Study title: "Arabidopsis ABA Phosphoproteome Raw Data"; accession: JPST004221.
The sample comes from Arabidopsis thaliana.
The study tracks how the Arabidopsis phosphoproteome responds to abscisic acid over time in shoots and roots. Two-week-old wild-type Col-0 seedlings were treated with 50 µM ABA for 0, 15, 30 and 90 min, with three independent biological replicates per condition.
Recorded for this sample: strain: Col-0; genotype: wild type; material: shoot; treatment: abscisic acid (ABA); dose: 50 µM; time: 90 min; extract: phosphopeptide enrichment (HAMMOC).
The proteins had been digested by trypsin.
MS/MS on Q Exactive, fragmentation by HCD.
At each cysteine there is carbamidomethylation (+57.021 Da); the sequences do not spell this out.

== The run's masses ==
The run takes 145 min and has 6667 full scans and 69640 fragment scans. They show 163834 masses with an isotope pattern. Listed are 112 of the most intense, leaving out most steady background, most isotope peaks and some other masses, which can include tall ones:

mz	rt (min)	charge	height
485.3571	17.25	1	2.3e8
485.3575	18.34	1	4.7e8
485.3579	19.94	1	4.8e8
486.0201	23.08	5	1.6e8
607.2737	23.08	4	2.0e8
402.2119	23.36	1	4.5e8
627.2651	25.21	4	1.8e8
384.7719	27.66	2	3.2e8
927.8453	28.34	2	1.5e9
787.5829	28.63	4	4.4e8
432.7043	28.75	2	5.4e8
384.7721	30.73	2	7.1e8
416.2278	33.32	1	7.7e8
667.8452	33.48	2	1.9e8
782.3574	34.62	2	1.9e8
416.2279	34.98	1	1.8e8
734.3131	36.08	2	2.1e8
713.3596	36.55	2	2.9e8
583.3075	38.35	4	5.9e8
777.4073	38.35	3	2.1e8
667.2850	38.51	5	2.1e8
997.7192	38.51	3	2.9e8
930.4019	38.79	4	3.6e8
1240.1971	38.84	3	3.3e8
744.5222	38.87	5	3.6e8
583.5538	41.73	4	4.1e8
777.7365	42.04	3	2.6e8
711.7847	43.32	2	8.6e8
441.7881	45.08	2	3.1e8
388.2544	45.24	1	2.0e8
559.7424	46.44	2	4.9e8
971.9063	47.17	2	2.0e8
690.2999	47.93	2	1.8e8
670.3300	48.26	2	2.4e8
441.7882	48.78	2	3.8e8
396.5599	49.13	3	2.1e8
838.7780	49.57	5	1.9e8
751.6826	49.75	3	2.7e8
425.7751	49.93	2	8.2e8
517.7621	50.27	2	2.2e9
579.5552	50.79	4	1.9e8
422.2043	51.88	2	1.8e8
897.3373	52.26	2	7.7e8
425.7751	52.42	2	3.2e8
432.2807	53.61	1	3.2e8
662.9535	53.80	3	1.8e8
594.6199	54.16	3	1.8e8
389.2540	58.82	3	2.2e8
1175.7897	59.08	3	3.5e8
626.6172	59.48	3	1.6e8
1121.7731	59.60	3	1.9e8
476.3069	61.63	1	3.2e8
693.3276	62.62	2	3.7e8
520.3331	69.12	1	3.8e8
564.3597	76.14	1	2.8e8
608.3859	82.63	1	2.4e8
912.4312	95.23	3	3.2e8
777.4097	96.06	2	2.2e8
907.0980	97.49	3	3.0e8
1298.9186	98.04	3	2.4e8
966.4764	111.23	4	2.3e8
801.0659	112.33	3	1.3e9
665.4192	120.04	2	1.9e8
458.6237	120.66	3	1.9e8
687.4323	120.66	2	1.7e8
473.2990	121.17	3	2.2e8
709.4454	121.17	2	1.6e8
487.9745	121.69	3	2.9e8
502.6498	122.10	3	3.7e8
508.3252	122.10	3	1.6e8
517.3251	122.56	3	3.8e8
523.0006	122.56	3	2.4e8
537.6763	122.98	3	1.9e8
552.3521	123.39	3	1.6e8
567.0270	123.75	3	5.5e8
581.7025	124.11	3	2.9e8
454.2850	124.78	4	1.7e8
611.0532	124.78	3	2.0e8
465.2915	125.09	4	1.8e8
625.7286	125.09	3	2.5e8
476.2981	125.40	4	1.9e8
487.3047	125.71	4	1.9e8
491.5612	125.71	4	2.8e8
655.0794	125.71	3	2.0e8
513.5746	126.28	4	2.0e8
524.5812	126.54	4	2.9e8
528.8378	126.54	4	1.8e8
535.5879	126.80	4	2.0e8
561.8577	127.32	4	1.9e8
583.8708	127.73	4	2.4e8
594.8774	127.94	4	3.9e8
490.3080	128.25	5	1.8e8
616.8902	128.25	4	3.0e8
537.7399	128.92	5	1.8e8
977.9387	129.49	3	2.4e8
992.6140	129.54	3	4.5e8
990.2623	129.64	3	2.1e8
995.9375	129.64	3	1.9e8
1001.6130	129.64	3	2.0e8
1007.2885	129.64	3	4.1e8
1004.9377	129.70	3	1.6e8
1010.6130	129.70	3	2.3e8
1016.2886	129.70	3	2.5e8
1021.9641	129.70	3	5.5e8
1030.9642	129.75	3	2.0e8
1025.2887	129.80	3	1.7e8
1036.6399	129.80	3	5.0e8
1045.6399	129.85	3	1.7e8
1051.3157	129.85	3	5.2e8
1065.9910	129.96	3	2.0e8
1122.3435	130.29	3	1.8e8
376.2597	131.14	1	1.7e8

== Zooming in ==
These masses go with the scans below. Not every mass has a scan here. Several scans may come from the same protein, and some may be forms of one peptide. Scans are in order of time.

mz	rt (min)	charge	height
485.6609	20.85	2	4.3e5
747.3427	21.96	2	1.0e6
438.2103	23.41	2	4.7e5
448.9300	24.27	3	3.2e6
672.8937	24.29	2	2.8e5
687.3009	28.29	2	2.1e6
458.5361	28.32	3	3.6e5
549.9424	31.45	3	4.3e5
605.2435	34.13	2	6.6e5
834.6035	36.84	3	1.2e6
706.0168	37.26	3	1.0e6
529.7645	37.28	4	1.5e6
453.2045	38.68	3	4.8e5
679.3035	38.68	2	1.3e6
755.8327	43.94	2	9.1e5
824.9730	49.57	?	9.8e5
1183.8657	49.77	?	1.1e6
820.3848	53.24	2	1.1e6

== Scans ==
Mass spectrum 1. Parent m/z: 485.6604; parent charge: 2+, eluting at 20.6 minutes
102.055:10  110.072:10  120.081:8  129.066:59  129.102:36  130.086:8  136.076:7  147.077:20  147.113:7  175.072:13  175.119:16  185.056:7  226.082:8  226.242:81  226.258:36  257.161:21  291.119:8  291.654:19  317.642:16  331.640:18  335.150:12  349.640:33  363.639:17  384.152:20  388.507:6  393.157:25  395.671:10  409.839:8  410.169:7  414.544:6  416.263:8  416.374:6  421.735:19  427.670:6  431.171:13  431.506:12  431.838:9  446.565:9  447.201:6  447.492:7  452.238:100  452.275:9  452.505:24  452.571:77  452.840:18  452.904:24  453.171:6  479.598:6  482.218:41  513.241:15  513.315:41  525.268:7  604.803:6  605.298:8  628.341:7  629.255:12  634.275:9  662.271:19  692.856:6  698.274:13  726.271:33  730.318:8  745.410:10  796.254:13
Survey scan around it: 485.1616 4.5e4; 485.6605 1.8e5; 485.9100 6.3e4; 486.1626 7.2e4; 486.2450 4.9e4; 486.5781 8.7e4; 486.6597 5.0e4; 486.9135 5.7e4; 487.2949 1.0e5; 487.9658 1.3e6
Candidate: SSS(ph)M(ox)FCR, highly likely
From: RING/U-box superfamily protein (At3g48070, F4JCT1)
Assigned peaks: 120.081: F immonium | 147.077: a(2) | 175.072: b(2) | 175.119: y(1) | 335.150: y(2) | 349.640: y(5)-H3PO4^2 | 393.157: y(6)-H3PO4^2 | 482.218: y(3) | 629.255: y(4) | 698.274: y(5)-H3PO4 | 796.254: y(5)

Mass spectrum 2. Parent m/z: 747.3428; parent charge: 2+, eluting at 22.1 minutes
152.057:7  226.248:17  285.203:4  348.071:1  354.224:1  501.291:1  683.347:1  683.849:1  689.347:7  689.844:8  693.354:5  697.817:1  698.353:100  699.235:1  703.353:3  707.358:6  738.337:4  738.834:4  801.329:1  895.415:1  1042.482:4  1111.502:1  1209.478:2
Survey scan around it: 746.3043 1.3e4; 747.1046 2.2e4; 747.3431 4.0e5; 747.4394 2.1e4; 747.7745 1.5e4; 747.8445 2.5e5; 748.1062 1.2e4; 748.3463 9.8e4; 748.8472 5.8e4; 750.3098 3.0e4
Candidate: RKS(ph)FSDAVSSSSR, highly likely
From: Protein WVD2-like 1 (WDL1, Q8GYX9)
Assigned peaks: 285.203: b(2) | 354.224: b(3)-H3PO4 | 501.291: b(4)-H3PO4 | 693.354: y(7) | 698.353: p-H3PO4^2 | 703.353: b(6)-H3PO4 | 738.337: p-H2O^2 | 738.834: p-NH3^2 | 801.329: b(6) | 895.415: y(9) | 1042.482: y(10) | 1111.502: y(11)-H3PO4 | 1209.478: y(11)

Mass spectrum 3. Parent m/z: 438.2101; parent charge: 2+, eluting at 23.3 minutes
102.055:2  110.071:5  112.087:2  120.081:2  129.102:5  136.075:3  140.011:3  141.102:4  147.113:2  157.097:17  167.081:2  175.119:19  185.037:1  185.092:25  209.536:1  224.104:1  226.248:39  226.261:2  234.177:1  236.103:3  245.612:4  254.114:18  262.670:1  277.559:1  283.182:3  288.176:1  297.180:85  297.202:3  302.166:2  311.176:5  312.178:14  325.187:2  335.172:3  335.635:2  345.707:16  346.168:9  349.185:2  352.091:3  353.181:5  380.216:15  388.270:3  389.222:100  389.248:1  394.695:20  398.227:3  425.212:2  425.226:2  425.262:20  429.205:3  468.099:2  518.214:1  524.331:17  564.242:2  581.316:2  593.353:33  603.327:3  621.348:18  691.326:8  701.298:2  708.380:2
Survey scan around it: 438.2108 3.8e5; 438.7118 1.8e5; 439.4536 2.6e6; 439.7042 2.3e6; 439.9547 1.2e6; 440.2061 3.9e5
Candidate: SPS(ph)VLHR, almost certain
From: At2g26110 (At2g26110, O80986)
Assigned peaks: 110.071: H immonium | 112.087: R-NH3 immonium | 157.097: a(2) | 167.081: b(2)-H2O | 175.119: y(1) | 185.092: b(2) | 254.114: b(3)-H3PO4 | 262.670: y(4)^2 | 297.180: y(5)-H3PO4^2 | 302.166: b(6)-H3PO4^2 | 312.178: y(2) | 345.707: y(6)-H3PO4^2 | 346.168: y(5)^2 | 352.091: b(3) | 353.181: b(4)-H3PO4 | 389.222: p-H3PO4^2 | 394.695: y(6)^2 | 425.262: y(3) | 429.205: p-H2O^2 | 524.331: y(4) | 564.242: b(5) | 593.353: y(5)-H3PO4 | 603.327: b(6)-H3PO4 | 691.326: y(5) | 701.298: b(6)

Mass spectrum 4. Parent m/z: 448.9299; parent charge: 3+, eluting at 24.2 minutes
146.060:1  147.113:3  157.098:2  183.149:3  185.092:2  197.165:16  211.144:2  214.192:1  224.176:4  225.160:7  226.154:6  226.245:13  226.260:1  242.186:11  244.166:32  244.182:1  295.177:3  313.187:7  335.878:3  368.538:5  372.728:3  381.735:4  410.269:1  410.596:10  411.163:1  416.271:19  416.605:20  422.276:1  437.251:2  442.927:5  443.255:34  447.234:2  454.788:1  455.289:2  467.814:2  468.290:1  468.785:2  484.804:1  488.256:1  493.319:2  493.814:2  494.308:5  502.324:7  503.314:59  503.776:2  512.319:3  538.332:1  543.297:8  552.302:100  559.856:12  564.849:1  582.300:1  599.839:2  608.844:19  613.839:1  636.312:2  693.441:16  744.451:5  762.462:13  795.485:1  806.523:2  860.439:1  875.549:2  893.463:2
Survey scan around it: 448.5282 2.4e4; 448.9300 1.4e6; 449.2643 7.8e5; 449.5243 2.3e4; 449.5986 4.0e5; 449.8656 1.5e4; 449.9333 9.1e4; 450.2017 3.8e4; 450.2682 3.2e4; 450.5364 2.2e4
Candidate: KLPLTRPKS(ph)PK, almost certain
From: Protein WVD2-like 1 (WDL1, Q8GYX9)
Assigned peaks: 147.113: y(1) | 157.098: y(3)-H3PO4^2 | 183.149: int LP-CO | 211.144: int LP | 214.192: a(2) | 224.176: b(2)-H2O | 225.160: b(2)-NH3 | 226.154: y(2)-H2O | 242.186: b(2) | 244.166: y(2) | 313.187: y(3)-H3PO4 | 368.538: y(9)^3 | 411.163: y(3) | 416.271: p-H3PO4^3 | 416.605: p-H3PO4^3 isotope | 442.927: p-H2O^3 | 443.255: p-NH3^3 | 447.234: y(7)^2 | 454.788: y(8)-H3PO4^2 | 467.814: b(8)^2 | 468.290: int PLTR | 502.324: b(9)-H3PO4^2 | 503.314: y(9)-H3PO4^2 | 503.776: y(8)^2 | 538.332: y(5)-H3PO4 | 543.297: y(9)-H2O^2 | 552.302: y(9)^2 | 559.856: y(10)-H3PO4^2 | 599.839: b(10)^2 | 608.844: y(10)^2 | 636.312: y(5) | 693.441: int PLTRPK | 795.485: y(7)-H3PO4 | 806.523: b(7) | 893.463: y(7)

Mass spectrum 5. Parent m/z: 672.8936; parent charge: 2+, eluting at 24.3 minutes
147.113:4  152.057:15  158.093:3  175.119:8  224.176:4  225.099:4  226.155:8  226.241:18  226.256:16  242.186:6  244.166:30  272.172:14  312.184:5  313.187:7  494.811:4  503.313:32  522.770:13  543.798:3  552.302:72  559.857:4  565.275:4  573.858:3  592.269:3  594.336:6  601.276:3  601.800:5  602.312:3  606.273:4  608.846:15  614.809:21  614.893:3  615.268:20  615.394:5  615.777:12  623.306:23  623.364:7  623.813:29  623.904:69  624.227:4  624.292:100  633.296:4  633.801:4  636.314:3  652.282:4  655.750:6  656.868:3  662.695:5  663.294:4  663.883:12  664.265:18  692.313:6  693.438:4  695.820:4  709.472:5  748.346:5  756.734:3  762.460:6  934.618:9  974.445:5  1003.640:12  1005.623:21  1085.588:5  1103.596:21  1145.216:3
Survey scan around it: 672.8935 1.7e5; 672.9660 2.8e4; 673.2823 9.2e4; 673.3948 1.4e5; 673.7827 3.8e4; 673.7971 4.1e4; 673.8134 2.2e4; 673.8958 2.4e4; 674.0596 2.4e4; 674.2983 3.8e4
Same neutral mass as scan 4, in a different charge state and at about the same time. The peaks in common include that scan's b(2), y(1), y(2), y(5), y(9)^2 and y(10)^2.
Candidate: KLPLTRPKS(ph)PK, almost certain
From: Protein WVD2-like 1 (WDL1, Q8GYX9)
Assigned peaks: 147.113: y(1) | 224.176: b(2)-H2O | 226.155: y(2)-H2O | 242.186: b(2) | 244.166: y(2) | 313.187: y(3)-H3PO4 | 503.313: y(9)-H3PO4^2 | 552.302: y(9)^2 | 559.857: y(10)-H3PO4^2 | 608.846: y(10)^2 | 623.904: p-H3PO4^2 | 636.314: y(5) | 663.883: p-H2O^2 | 693.438: int PLTRPK | 709.472: b(6) | 934.618: b(8) | 1003.640: b(9)-H3PO4 | 1005.623: y(9)-H3PO4 | 1085.588: y(9)-H2O | 1103.596: y(9)

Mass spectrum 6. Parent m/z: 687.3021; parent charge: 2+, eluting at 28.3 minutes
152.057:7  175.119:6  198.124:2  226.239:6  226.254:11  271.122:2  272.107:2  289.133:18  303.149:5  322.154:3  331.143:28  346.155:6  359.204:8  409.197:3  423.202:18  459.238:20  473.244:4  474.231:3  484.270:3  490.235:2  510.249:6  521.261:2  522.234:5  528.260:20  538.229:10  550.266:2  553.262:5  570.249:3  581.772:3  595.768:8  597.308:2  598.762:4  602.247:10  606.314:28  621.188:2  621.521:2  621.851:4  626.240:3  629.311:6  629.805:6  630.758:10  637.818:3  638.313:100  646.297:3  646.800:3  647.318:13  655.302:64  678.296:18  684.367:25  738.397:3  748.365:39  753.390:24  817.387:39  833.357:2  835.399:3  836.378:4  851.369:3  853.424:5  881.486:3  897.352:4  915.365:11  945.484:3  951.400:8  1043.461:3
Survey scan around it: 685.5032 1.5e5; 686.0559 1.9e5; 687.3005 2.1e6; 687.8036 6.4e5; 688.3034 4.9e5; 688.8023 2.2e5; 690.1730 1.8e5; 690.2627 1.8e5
Candidate: LGCKS(ph)PIDTM(ox)R, almost certain
From: Hydroxyacylglutathione hydrolase cytoplasmic (GLX2-2, O24496)
Assigned peaks: 175.119: y(1) | 289.133: int CK | 303.149: a(3) | 322.154: y(2) | 331.143: b(3) | 346.155: int GCK | 359.204: y(3)-CH4SO | 409.197: y(7)-H3PO4^2 | 423.202: y(3) | 459.238: b(4) | 473.244: y(8)-H3PO4^2 | 474.231: y(4)-CH4SO | 490.235: y(8)-CH4SO^2 | 522.234: y(8)^2 | 528.260: b(5)-H3PO4 | 538.229: y(4) | 553.262: y(9)-H3PO4^2 | 570.249: y(9)-CH4SO^2 | 581.772: y(10)-H3PO4^2 | 598.762: y(10)-CH4SO^2 | 602.247: y(9)^2 | 626.240: b(5) | 630.758: y(10)^2 | 638.313: p-H3PO4^2 | 655.302: p-CH4SO^2 | 678.296: p-H2O^2 | 684.367: y(6)-CH4SO | 738.397: b(7)-H3PO4 | 748.365: y(6) | 817.387: y(7)-H3PO4 | 836.378: b(7) | 851.369: y(7)-CH4SO | 853.424: b(8)-H3PO4 | 897.352: y(7)-H2O | 915.365: y(7) | 945.484: y(8)-H3PO4 | 951.400: b(8) | 1043.461: y(8)

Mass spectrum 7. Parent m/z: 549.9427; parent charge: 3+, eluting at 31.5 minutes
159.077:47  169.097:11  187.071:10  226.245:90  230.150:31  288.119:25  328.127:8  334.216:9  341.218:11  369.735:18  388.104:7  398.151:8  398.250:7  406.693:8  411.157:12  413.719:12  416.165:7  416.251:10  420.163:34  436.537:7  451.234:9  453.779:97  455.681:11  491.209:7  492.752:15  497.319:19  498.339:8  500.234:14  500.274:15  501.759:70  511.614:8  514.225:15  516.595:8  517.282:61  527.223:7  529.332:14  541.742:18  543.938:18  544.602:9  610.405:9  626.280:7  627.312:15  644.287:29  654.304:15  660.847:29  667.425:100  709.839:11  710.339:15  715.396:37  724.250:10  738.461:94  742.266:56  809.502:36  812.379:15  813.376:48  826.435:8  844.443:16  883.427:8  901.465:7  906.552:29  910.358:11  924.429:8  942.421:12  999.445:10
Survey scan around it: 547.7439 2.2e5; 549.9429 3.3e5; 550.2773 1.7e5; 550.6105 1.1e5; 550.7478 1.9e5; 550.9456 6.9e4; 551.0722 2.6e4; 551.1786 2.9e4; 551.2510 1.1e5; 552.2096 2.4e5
Candidate: TKS(ph)DTEPAAGIRPPK, highly likely; alternatively TKSDT(ph)EPAAGIRPPK, less likely
From: At2g26110 (At2g26110, O80986)
Assigned peaks, taking the likeliest candidate: 169.097: int PA | 230.150: b(2) | 334.216: y(6)^2 | 341.218: y(3) | 369.735: y(7)^2 | 398.250: int AGIR | 406.693: b(8)-H3PO4^2 | 411.157: b(7)-H2O^2 | 420.163: b(7)^2 | 453.779: y(9)^2 | 455.681: b(8)^2 | 497.319: y(4) | 517.282: p-H3PO4^3 | 543.938: p-H2O^3 | 610.405: y(5) | 644.287: b(6)-H3PO4 | 654.304: b(12)^2 | 660.847: y(13)-H3PO4^2 | 667.425: y(6) | 709.839: y(13)^2 | 710.339: y(13)^2 isotope | 724.250: b(6)-H2O | 738.461: y(7) | 742.266: b(6) | 809.502: y(8) | 812.379: b(8)-H3PO4 | 906.552: y(9) | 910.358: b(8)

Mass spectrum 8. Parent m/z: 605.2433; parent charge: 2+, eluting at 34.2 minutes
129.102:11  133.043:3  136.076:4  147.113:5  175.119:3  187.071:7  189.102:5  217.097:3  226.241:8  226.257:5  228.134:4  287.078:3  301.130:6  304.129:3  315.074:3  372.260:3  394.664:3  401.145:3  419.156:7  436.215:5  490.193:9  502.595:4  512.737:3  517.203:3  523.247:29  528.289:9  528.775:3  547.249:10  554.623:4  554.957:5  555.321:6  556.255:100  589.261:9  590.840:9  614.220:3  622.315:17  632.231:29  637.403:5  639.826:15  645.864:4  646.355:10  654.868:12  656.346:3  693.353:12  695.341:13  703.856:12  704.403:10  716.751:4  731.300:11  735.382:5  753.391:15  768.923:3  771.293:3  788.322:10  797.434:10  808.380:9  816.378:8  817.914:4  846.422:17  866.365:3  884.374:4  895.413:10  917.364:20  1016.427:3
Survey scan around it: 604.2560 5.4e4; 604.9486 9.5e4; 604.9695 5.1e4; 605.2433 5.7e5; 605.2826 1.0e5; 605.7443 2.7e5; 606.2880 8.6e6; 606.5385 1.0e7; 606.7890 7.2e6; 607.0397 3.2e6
Candidate: S(ph)FSDAVSSSSR, almost certain
From: Protein WVD2-like 1 (WDL1, Q8GYX9)
Assigned peaks: 175.119: y(1) | 217.097: b(2)-H3PO4 | 287.078: a(2) | 304.129: b(3)-H3PO4 | 315.074: b(2) | 419.156: b(4)-H3PO4 | 436.215: y(4) | 490.193: b(5)-H3PO4 | 512.737: y(10)-H2O^2 | 523.247: y(5) | 556.255: p-H3PO4^2 | 589.261: b(6)-H3PO4 | 622.315: y(6) | 693.353: y(7) | 808.380: y(8) | 895.413: y(9)

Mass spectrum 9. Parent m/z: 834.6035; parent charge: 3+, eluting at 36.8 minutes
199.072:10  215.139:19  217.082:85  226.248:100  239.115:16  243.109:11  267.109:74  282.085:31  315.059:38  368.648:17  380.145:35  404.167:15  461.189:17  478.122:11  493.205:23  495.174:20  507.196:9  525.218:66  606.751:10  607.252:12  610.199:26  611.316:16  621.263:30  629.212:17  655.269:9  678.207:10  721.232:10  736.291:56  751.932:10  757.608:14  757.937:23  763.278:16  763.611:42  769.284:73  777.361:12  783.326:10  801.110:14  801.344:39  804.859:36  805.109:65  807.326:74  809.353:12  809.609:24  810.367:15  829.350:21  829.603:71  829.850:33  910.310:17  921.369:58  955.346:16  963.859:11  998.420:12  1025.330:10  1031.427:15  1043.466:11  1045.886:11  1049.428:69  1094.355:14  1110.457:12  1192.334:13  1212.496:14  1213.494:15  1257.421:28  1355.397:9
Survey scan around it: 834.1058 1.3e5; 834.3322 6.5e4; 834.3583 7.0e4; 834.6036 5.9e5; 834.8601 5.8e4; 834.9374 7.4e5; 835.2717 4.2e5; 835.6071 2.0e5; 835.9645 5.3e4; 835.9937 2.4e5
Candidate: HEPEQDANQYS(ph)DGNEDDYS(ph)E, highly likely
From: Protein PAF1 homolog (VIP2, F4HQA1)
Assigned peaks: 217.082: y(2)-H3PO4 | 239.115: a(2) | 243.109: int NQ | 267.109: b(2) | 315.059: y(2) | 368.648: b(6)^2 | 380.145: y(3)-H3PO4 | 404.167: b(7)^2 | 461.189: b(8)^2 | 478.122: y(3) | 493.205: b(4) | 495.174: y(4)-H3PO4 | 525.218: b(9)^2 | 606.751: b(10)^2 | 607.252: b(10)^2 isotope | 610.199: y(5)-H3PO4 | 621.263: b(5) | 655.269: int PEQDAN | 736.291: b(6) | 807.326: b(7) | 910.310: y(8)-H3PO4 | 921.369: b(8) | 963.859: b(17)-H3PO4^2 | 1025.330: y(9)-H3PO4 | 1031.427: b(9)-H2O | 1049.428: b(9) | 1192.334: y(10)-H3PO4 | 1212.496: b(10) | 1213.494: b(10) isotope | 1355.397: y(11)-H3PO4

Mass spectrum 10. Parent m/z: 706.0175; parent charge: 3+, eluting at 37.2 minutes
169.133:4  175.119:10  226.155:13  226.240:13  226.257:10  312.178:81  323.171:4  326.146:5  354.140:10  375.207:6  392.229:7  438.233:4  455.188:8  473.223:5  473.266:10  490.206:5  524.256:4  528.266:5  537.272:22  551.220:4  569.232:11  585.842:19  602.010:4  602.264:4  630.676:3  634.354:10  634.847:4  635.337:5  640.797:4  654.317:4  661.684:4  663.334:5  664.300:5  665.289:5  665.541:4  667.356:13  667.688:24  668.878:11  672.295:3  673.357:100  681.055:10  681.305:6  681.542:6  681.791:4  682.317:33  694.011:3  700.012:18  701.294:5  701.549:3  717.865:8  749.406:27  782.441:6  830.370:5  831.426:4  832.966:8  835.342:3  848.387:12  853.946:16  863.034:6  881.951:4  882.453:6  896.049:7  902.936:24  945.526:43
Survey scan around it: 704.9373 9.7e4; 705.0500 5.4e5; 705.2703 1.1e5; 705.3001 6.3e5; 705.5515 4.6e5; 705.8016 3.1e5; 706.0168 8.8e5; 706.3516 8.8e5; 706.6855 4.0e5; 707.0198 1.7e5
Candidate: (ac)-SSHTNLPS(ph)PKPVPKPDHR, almost certain
From: Dof zinc finger protein DOF5.7 (DOF5.7, Q9LSL6)
Assigned peaks: 175.119: y(1) | 226.155: int PK | 312.178: y(2) | 326.146: a(3) | 354.140: b(3) | 375.207: y(6)^2 | 438.233: int PKPD | 455.188: b(4) | 473.223: b(9)-H3PO4^2 | 473.266: y(8)^2 | 490.206: int PS(ph)PK | 524.256: y(4) | 537.272: b(10)-H3PO4^2 | 551.220: b(5)-H2O | 569.232: b(5) | 585.842: y(10)^2 | 634.354: int PVPKPD | 654.317: a(6) | 664.300: b(6)-H2O | 665.289: b(6)-NH3 | 668.878: y(12)-H3PO4^2 | 673.357: p-H3PO4^3 | 682.317: b(6) | 700.012: p-H2O^3 | 717.865: y(12)^2 | 749.406: y(6) | 782.441: y(14)-H3PO4^2 | 831.426: y(14)^2 | 832.966: y(15)-H3PO4^2 | 848.387: b(8)-H3PO4 | 853.946: b(16)-H3PO4^2 | 881.951: y(15)^2 | 882.453: y(15)^2 isotope | 902.936: b(16)^2 | 945.526: y(8)

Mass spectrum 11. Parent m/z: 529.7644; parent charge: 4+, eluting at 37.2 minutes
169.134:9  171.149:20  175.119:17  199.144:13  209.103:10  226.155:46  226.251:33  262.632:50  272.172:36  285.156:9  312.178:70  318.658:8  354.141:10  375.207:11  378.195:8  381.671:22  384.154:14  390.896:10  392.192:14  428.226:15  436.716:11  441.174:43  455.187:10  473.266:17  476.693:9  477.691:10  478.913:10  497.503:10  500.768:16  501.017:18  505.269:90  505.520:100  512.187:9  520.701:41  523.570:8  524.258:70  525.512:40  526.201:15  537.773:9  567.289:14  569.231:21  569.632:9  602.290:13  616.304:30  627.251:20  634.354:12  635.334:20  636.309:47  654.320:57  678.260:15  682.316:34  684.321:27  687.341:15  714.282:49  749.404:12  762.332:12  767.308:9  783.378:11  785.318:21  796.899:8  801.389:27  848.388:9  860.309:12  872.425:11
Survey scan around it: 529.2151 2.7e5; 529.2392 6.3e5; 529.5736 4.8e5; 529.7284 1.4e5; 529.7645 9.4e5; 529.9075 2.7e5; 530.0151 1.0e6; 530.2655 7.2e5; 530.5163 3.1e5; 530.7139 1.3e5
Same neutral mass as scan 10, at another charge and at about the same time. Recurring here: that scan's b(5), b(6), y(1), y(2), y(4), y(6), y(6)^2 and y(8)^2.
Candidate: (ac)-SSHTNLPS(ph)PKPVPKPDHR, almost certain
From: Dof zinc finger protein DOF5.7 (DOF5.7, Q9LSL6)
Assigned peaks: 175.119: y(1) | 226.155: int PK | 262.632: y(4)^2 | 312.178: y(2) | 354.141: b(3) | 375.207: y(6)^2 | 381.671: b(7)-NH3^2 | 390.896: y(10)^3 | 455.187: b(4) | 473.266: y(8)^2 | 478.913: y(12)^3 | 497.503: y(17)^4 | 505.269: p-H3PO4^4 | 505.520: p-H3PO4^4 isotope | 524.258: y(4) | 525.512: p-NH3^4 | 569.231: b(5) | 602.290: b(16)^3 | 634.354: int PVPKPD | 654.320: a(6) | 682.316: b(6) | 684.321: b(12)^2 | 749.404: y(6) | 796.899: b(14)^2 | 848.388: b(8)-H3PO4

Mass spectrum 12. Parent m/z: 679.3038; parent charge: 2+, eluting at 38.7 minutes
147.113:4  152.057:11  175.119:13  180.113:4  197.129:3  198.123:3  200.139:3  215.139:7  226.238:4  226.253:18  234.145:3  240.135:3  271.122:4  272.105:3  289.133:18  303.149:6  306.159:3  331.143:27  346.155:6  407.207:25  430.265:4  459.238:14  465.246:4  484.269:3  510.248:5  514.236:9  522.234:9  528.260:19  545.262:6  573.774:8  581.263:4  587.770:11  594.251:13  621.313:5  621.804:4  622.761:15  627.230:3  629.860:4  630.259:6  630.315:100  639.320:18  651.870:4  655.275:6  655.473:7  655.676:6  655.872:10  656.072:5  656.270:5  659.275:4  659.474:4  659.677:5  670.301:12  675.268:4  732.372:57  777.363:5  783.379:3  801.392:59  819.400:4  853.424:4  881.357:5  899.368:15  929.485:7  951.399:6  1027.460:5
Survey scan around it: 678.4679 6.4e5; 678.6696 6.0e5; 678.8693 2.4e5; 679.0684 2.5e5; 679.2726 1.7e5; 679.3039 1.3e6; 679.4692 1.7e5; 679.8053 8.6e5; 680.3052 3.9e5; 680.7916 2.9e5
Against scan 6, this peptide measures about 16.00 Da lighter. Shared peaks include that scan's b(3), b(4), b(8) and y(1). Moved by the same mass: that scan's y(2) to 306.159, y(3) to 407.207, y(4) to 522.234, y(6) to 732.372, y(7) to 899.368.
Candidate: LGCKS(ph)PIDTMR, almost certain
From: Hydroxyacylglutathione hydrolase cytoplasmic (GLX2-2, O24496)
Assigned peaks: 175.119: y(1) | 289.133: y(2)-NH3 | 303.149: a(3) | 306.159: y(2) | 331.143: b(3) | 346.155: int GCK | 407.207: y(3) | 459.238: b(4) | 465.246: y(8)-H3PO4^2 | 514.236: y(8)^2 | 522.234: y(4) | 528.260: b(5)-H3PO4 | 545.262: y(9)-H3PO4^2 | 573.774: y(10)-H3PO4^2 | 594.251: y(9)^2 | 622.761: y(10)^2 | 630.315: p-H3PO4^2 | 670.301: p-H2O^2 | 732.372: y(6) | 801.392: y(7)-H3PO4 | 853.424: b(8)-H3PO4 | 881.357: y(7)-H2O | 899.368: y(7) | 929.485: y(8)-H3PO4 | 951.399: b(8) | 1027.460: y(8)

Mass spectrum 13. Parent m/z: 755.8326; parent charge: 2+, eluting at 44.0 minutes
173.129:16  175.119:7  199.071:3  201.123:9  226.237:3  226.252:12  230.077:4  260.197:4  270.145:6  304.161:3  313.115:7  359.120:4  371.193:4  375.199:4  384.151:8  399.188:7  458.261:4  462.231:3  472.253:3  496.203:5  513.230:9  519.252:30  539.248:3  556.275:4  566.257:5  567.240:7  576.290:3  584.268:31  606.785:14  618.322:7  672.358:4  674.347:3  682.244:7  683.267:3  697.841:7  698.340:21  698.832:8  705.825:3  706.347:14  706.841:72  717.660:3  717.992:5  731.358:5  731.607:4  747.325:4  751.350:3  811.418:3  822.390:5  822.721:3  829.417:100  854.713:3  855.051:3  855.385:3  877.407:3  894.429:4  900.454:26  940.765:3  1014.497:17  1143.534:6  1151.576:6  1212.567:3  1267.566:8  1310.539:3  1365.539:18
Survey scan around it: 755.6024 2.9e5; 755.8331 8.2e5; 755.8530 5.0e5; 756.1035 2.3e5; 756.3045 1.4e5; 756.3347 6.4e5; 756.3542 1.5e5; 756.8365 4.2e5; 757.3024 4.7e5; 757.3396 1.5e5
Candidate: SLS(ph)ENAPNVGSAER, almost certain
From: Protein WVD2-like 1 (WDL1, Q8GYX9)
Assigned peaks: 173.129: a(2) | 175.119: y(1) | 201.123: b(2) | 270.145: b(3)-H3PO4 | 304.161: y(2) | 375.199: y(3) | 399.188: b(4)-H3PO4 | 462.231: y(4) | 513.230: b(5)-H3PO4 | 519.252: y(5) | 584.268: b(6)-H3PO4 | 606.785: y(12)-H3PO4^2 | 618.322: y(6) | 682.244: b(6) | 706.841: p-H3PO4^2 | 747.325: p-NH3^2 | 829.417: y(8) | 894.429: b(9)-H3PO4 | 900.454: y(9) | 1014.497: y(10) | 1143.534: y(11) | 1212.567: y(12)-H3PO4 | 1310.539: y(12)

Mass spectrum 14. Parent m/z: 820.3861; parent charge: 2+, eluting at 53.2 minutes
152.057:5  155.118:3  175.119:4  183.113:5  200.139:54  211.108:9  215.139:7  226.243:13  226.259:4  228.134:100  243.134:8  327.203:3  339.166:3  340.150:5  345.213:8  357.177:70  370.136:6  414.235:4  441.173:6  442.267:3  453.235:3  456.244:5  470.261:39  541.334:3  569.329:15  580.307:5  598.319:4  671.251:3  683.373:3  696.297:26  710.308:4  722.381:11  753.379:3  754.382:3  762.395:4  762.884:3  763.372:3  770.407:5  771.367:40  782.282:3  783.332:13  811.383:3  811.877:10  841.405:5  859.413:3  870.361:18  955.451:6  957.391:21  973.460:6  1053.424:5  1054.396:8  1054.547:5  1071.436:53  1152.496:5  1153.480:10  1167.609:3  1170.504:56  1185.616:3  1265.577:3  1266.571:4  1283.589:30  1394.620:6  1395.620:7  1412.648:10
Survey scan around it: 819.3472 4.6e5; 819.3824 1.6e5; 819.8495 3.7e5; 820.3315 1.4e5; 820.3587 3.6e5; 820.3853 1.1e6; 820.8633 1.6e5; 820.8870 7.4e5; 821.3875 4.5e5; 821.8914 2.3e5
Candidate: NLEIVNSSSPSS(ph)PTK, highly likely; alternatively NLEIVNSSSPS(ph)SPTK, less likely
From: Dof zinc finger protein DOF5.7 (DOF5.7, Q9LSL6)
Assigned peaks, taking the likeliest candidate: 200.139: a(2) | 211.108: b(2)-NH3 | 215.139: int LE-CO | 228.134: b(2) | 243.134: int LE | 327.203: y(3)-H2O | 339.166: b(3)-H2O | 340.150: b(3)-NH3 | 345.213: y(3) | 357.177: b(3) | 414.235: y(4)-H3PO4 | 442.267: a(4) | 453.235: b(4)-NH3 | 456.244: int EIVN | 470.261: b(4) | 541.334: a(5) | 569.329: b(5) | 598.319: y(6)-H3PO4 | 683.373: b(6) | 696.297: y(6) | 753.379: b(7)-NH3 | 770.407: b(7) | 783.332: y(7) | 811.383: p-H2O^2 | 811.877: p-NH3^2 | 859.413: y(9)-H3PO4 | 870.361: y(8) | 957.391: y(9) | 973.460: y(10)-H3PO4 | 1053.424: y(10)-H2O | 1071.436: y(10) | 1152.496: y(11)-H2O | 1153.480: y(11)-NH3 | 1170.504: y(11) | 1185.616: y(12)-H3PO4 | 1265.577: y(12)-H2O | 1266.571: y(12)-NH3 | 1283.589: y(12) | 1394.620: y(13)-H2O | 1395.620: y(13)-H2O isotope

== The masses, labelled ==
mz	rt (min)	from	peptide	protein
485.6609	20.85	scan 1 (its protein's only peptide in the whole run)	SSS(ph)M(ox)FCR	RING/U-box superfamily protein (F4JCT1) (rests on one peptide)
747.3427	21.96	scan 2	RKS(ph)FSDAVSSSSR	WDL1
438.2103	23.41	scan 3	SPS(ph)VLHR	At2g26110 (O80986)
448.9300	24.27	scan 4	KLPLTRPKS(ph)PK	WDL1
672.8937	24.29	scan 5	KLPLTRPKS(ph)PK	WDL1
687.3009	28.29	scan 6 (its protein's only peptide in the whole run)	LGCKS(ph)PIDTM(ox)R	GLX2-2 (rests on one peptide)
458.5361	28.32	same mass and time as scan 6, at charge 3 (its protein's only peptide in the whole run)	LGCKS(ph)PIDTM(ox)R	GLX2-2 (rests on one peptide)
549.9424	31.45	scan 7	TKS(ph)DTEPAAGIRPPK (site uncertain)	At2g26110 (O80986)
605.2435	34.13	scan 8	S(ph)FSDAVSSSSR	WDL1
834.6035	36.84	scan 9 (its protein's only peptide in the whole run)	HEPEQDANQYS(ph)DGNEDDYS(ph)E	VIP2 (rests on one peptide)
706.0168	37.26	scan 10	(ac)-SSHTNLPS(ph)PKPVPKPDHR	DOF5.7
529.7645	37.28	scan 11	(ac)-SSHTNLPS(ph)PKPVPKPDHR	DOF5.7
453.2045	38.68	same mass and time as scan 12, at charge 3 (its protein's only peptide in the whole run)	LGCKS(ph)PIDTMR	GLX2-2 (rests on one peptide)
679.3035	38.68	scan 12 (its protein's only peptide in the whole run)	LGCKS(ph)PIDTMR	GLX2-2 (rests on one peptide)
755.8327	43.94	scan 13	SLS(ph)ENAPNVGSAER	WDL1
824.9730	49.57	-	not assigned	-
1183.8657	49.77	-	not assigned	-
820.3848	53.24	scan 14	NLEIVNSSSPSS(ph)PTK (site uncertain)	DOF5.7

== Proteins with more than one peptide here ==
- Scans 2, 4, 5, 8 and 13: 4 peptides of Protein WVD2-like 1 (WDL1, Q8GYX9). These scans cover residues 46-59, 200-210 and 216-228 of its 286 residues.
- Scans 3 and 7: 2 peptides of At2g26110 (At2g26110, O80986). These scans cover residues 140-146 and 211-225 of its 309 residues.
- Scans 10, 11 and 14: 2 peptides of Dof zinc finger protein DOF5.7 (DOF5.7, Q9LSL6). These scans cover residues 2-19 and 252-266 of its 316 residues.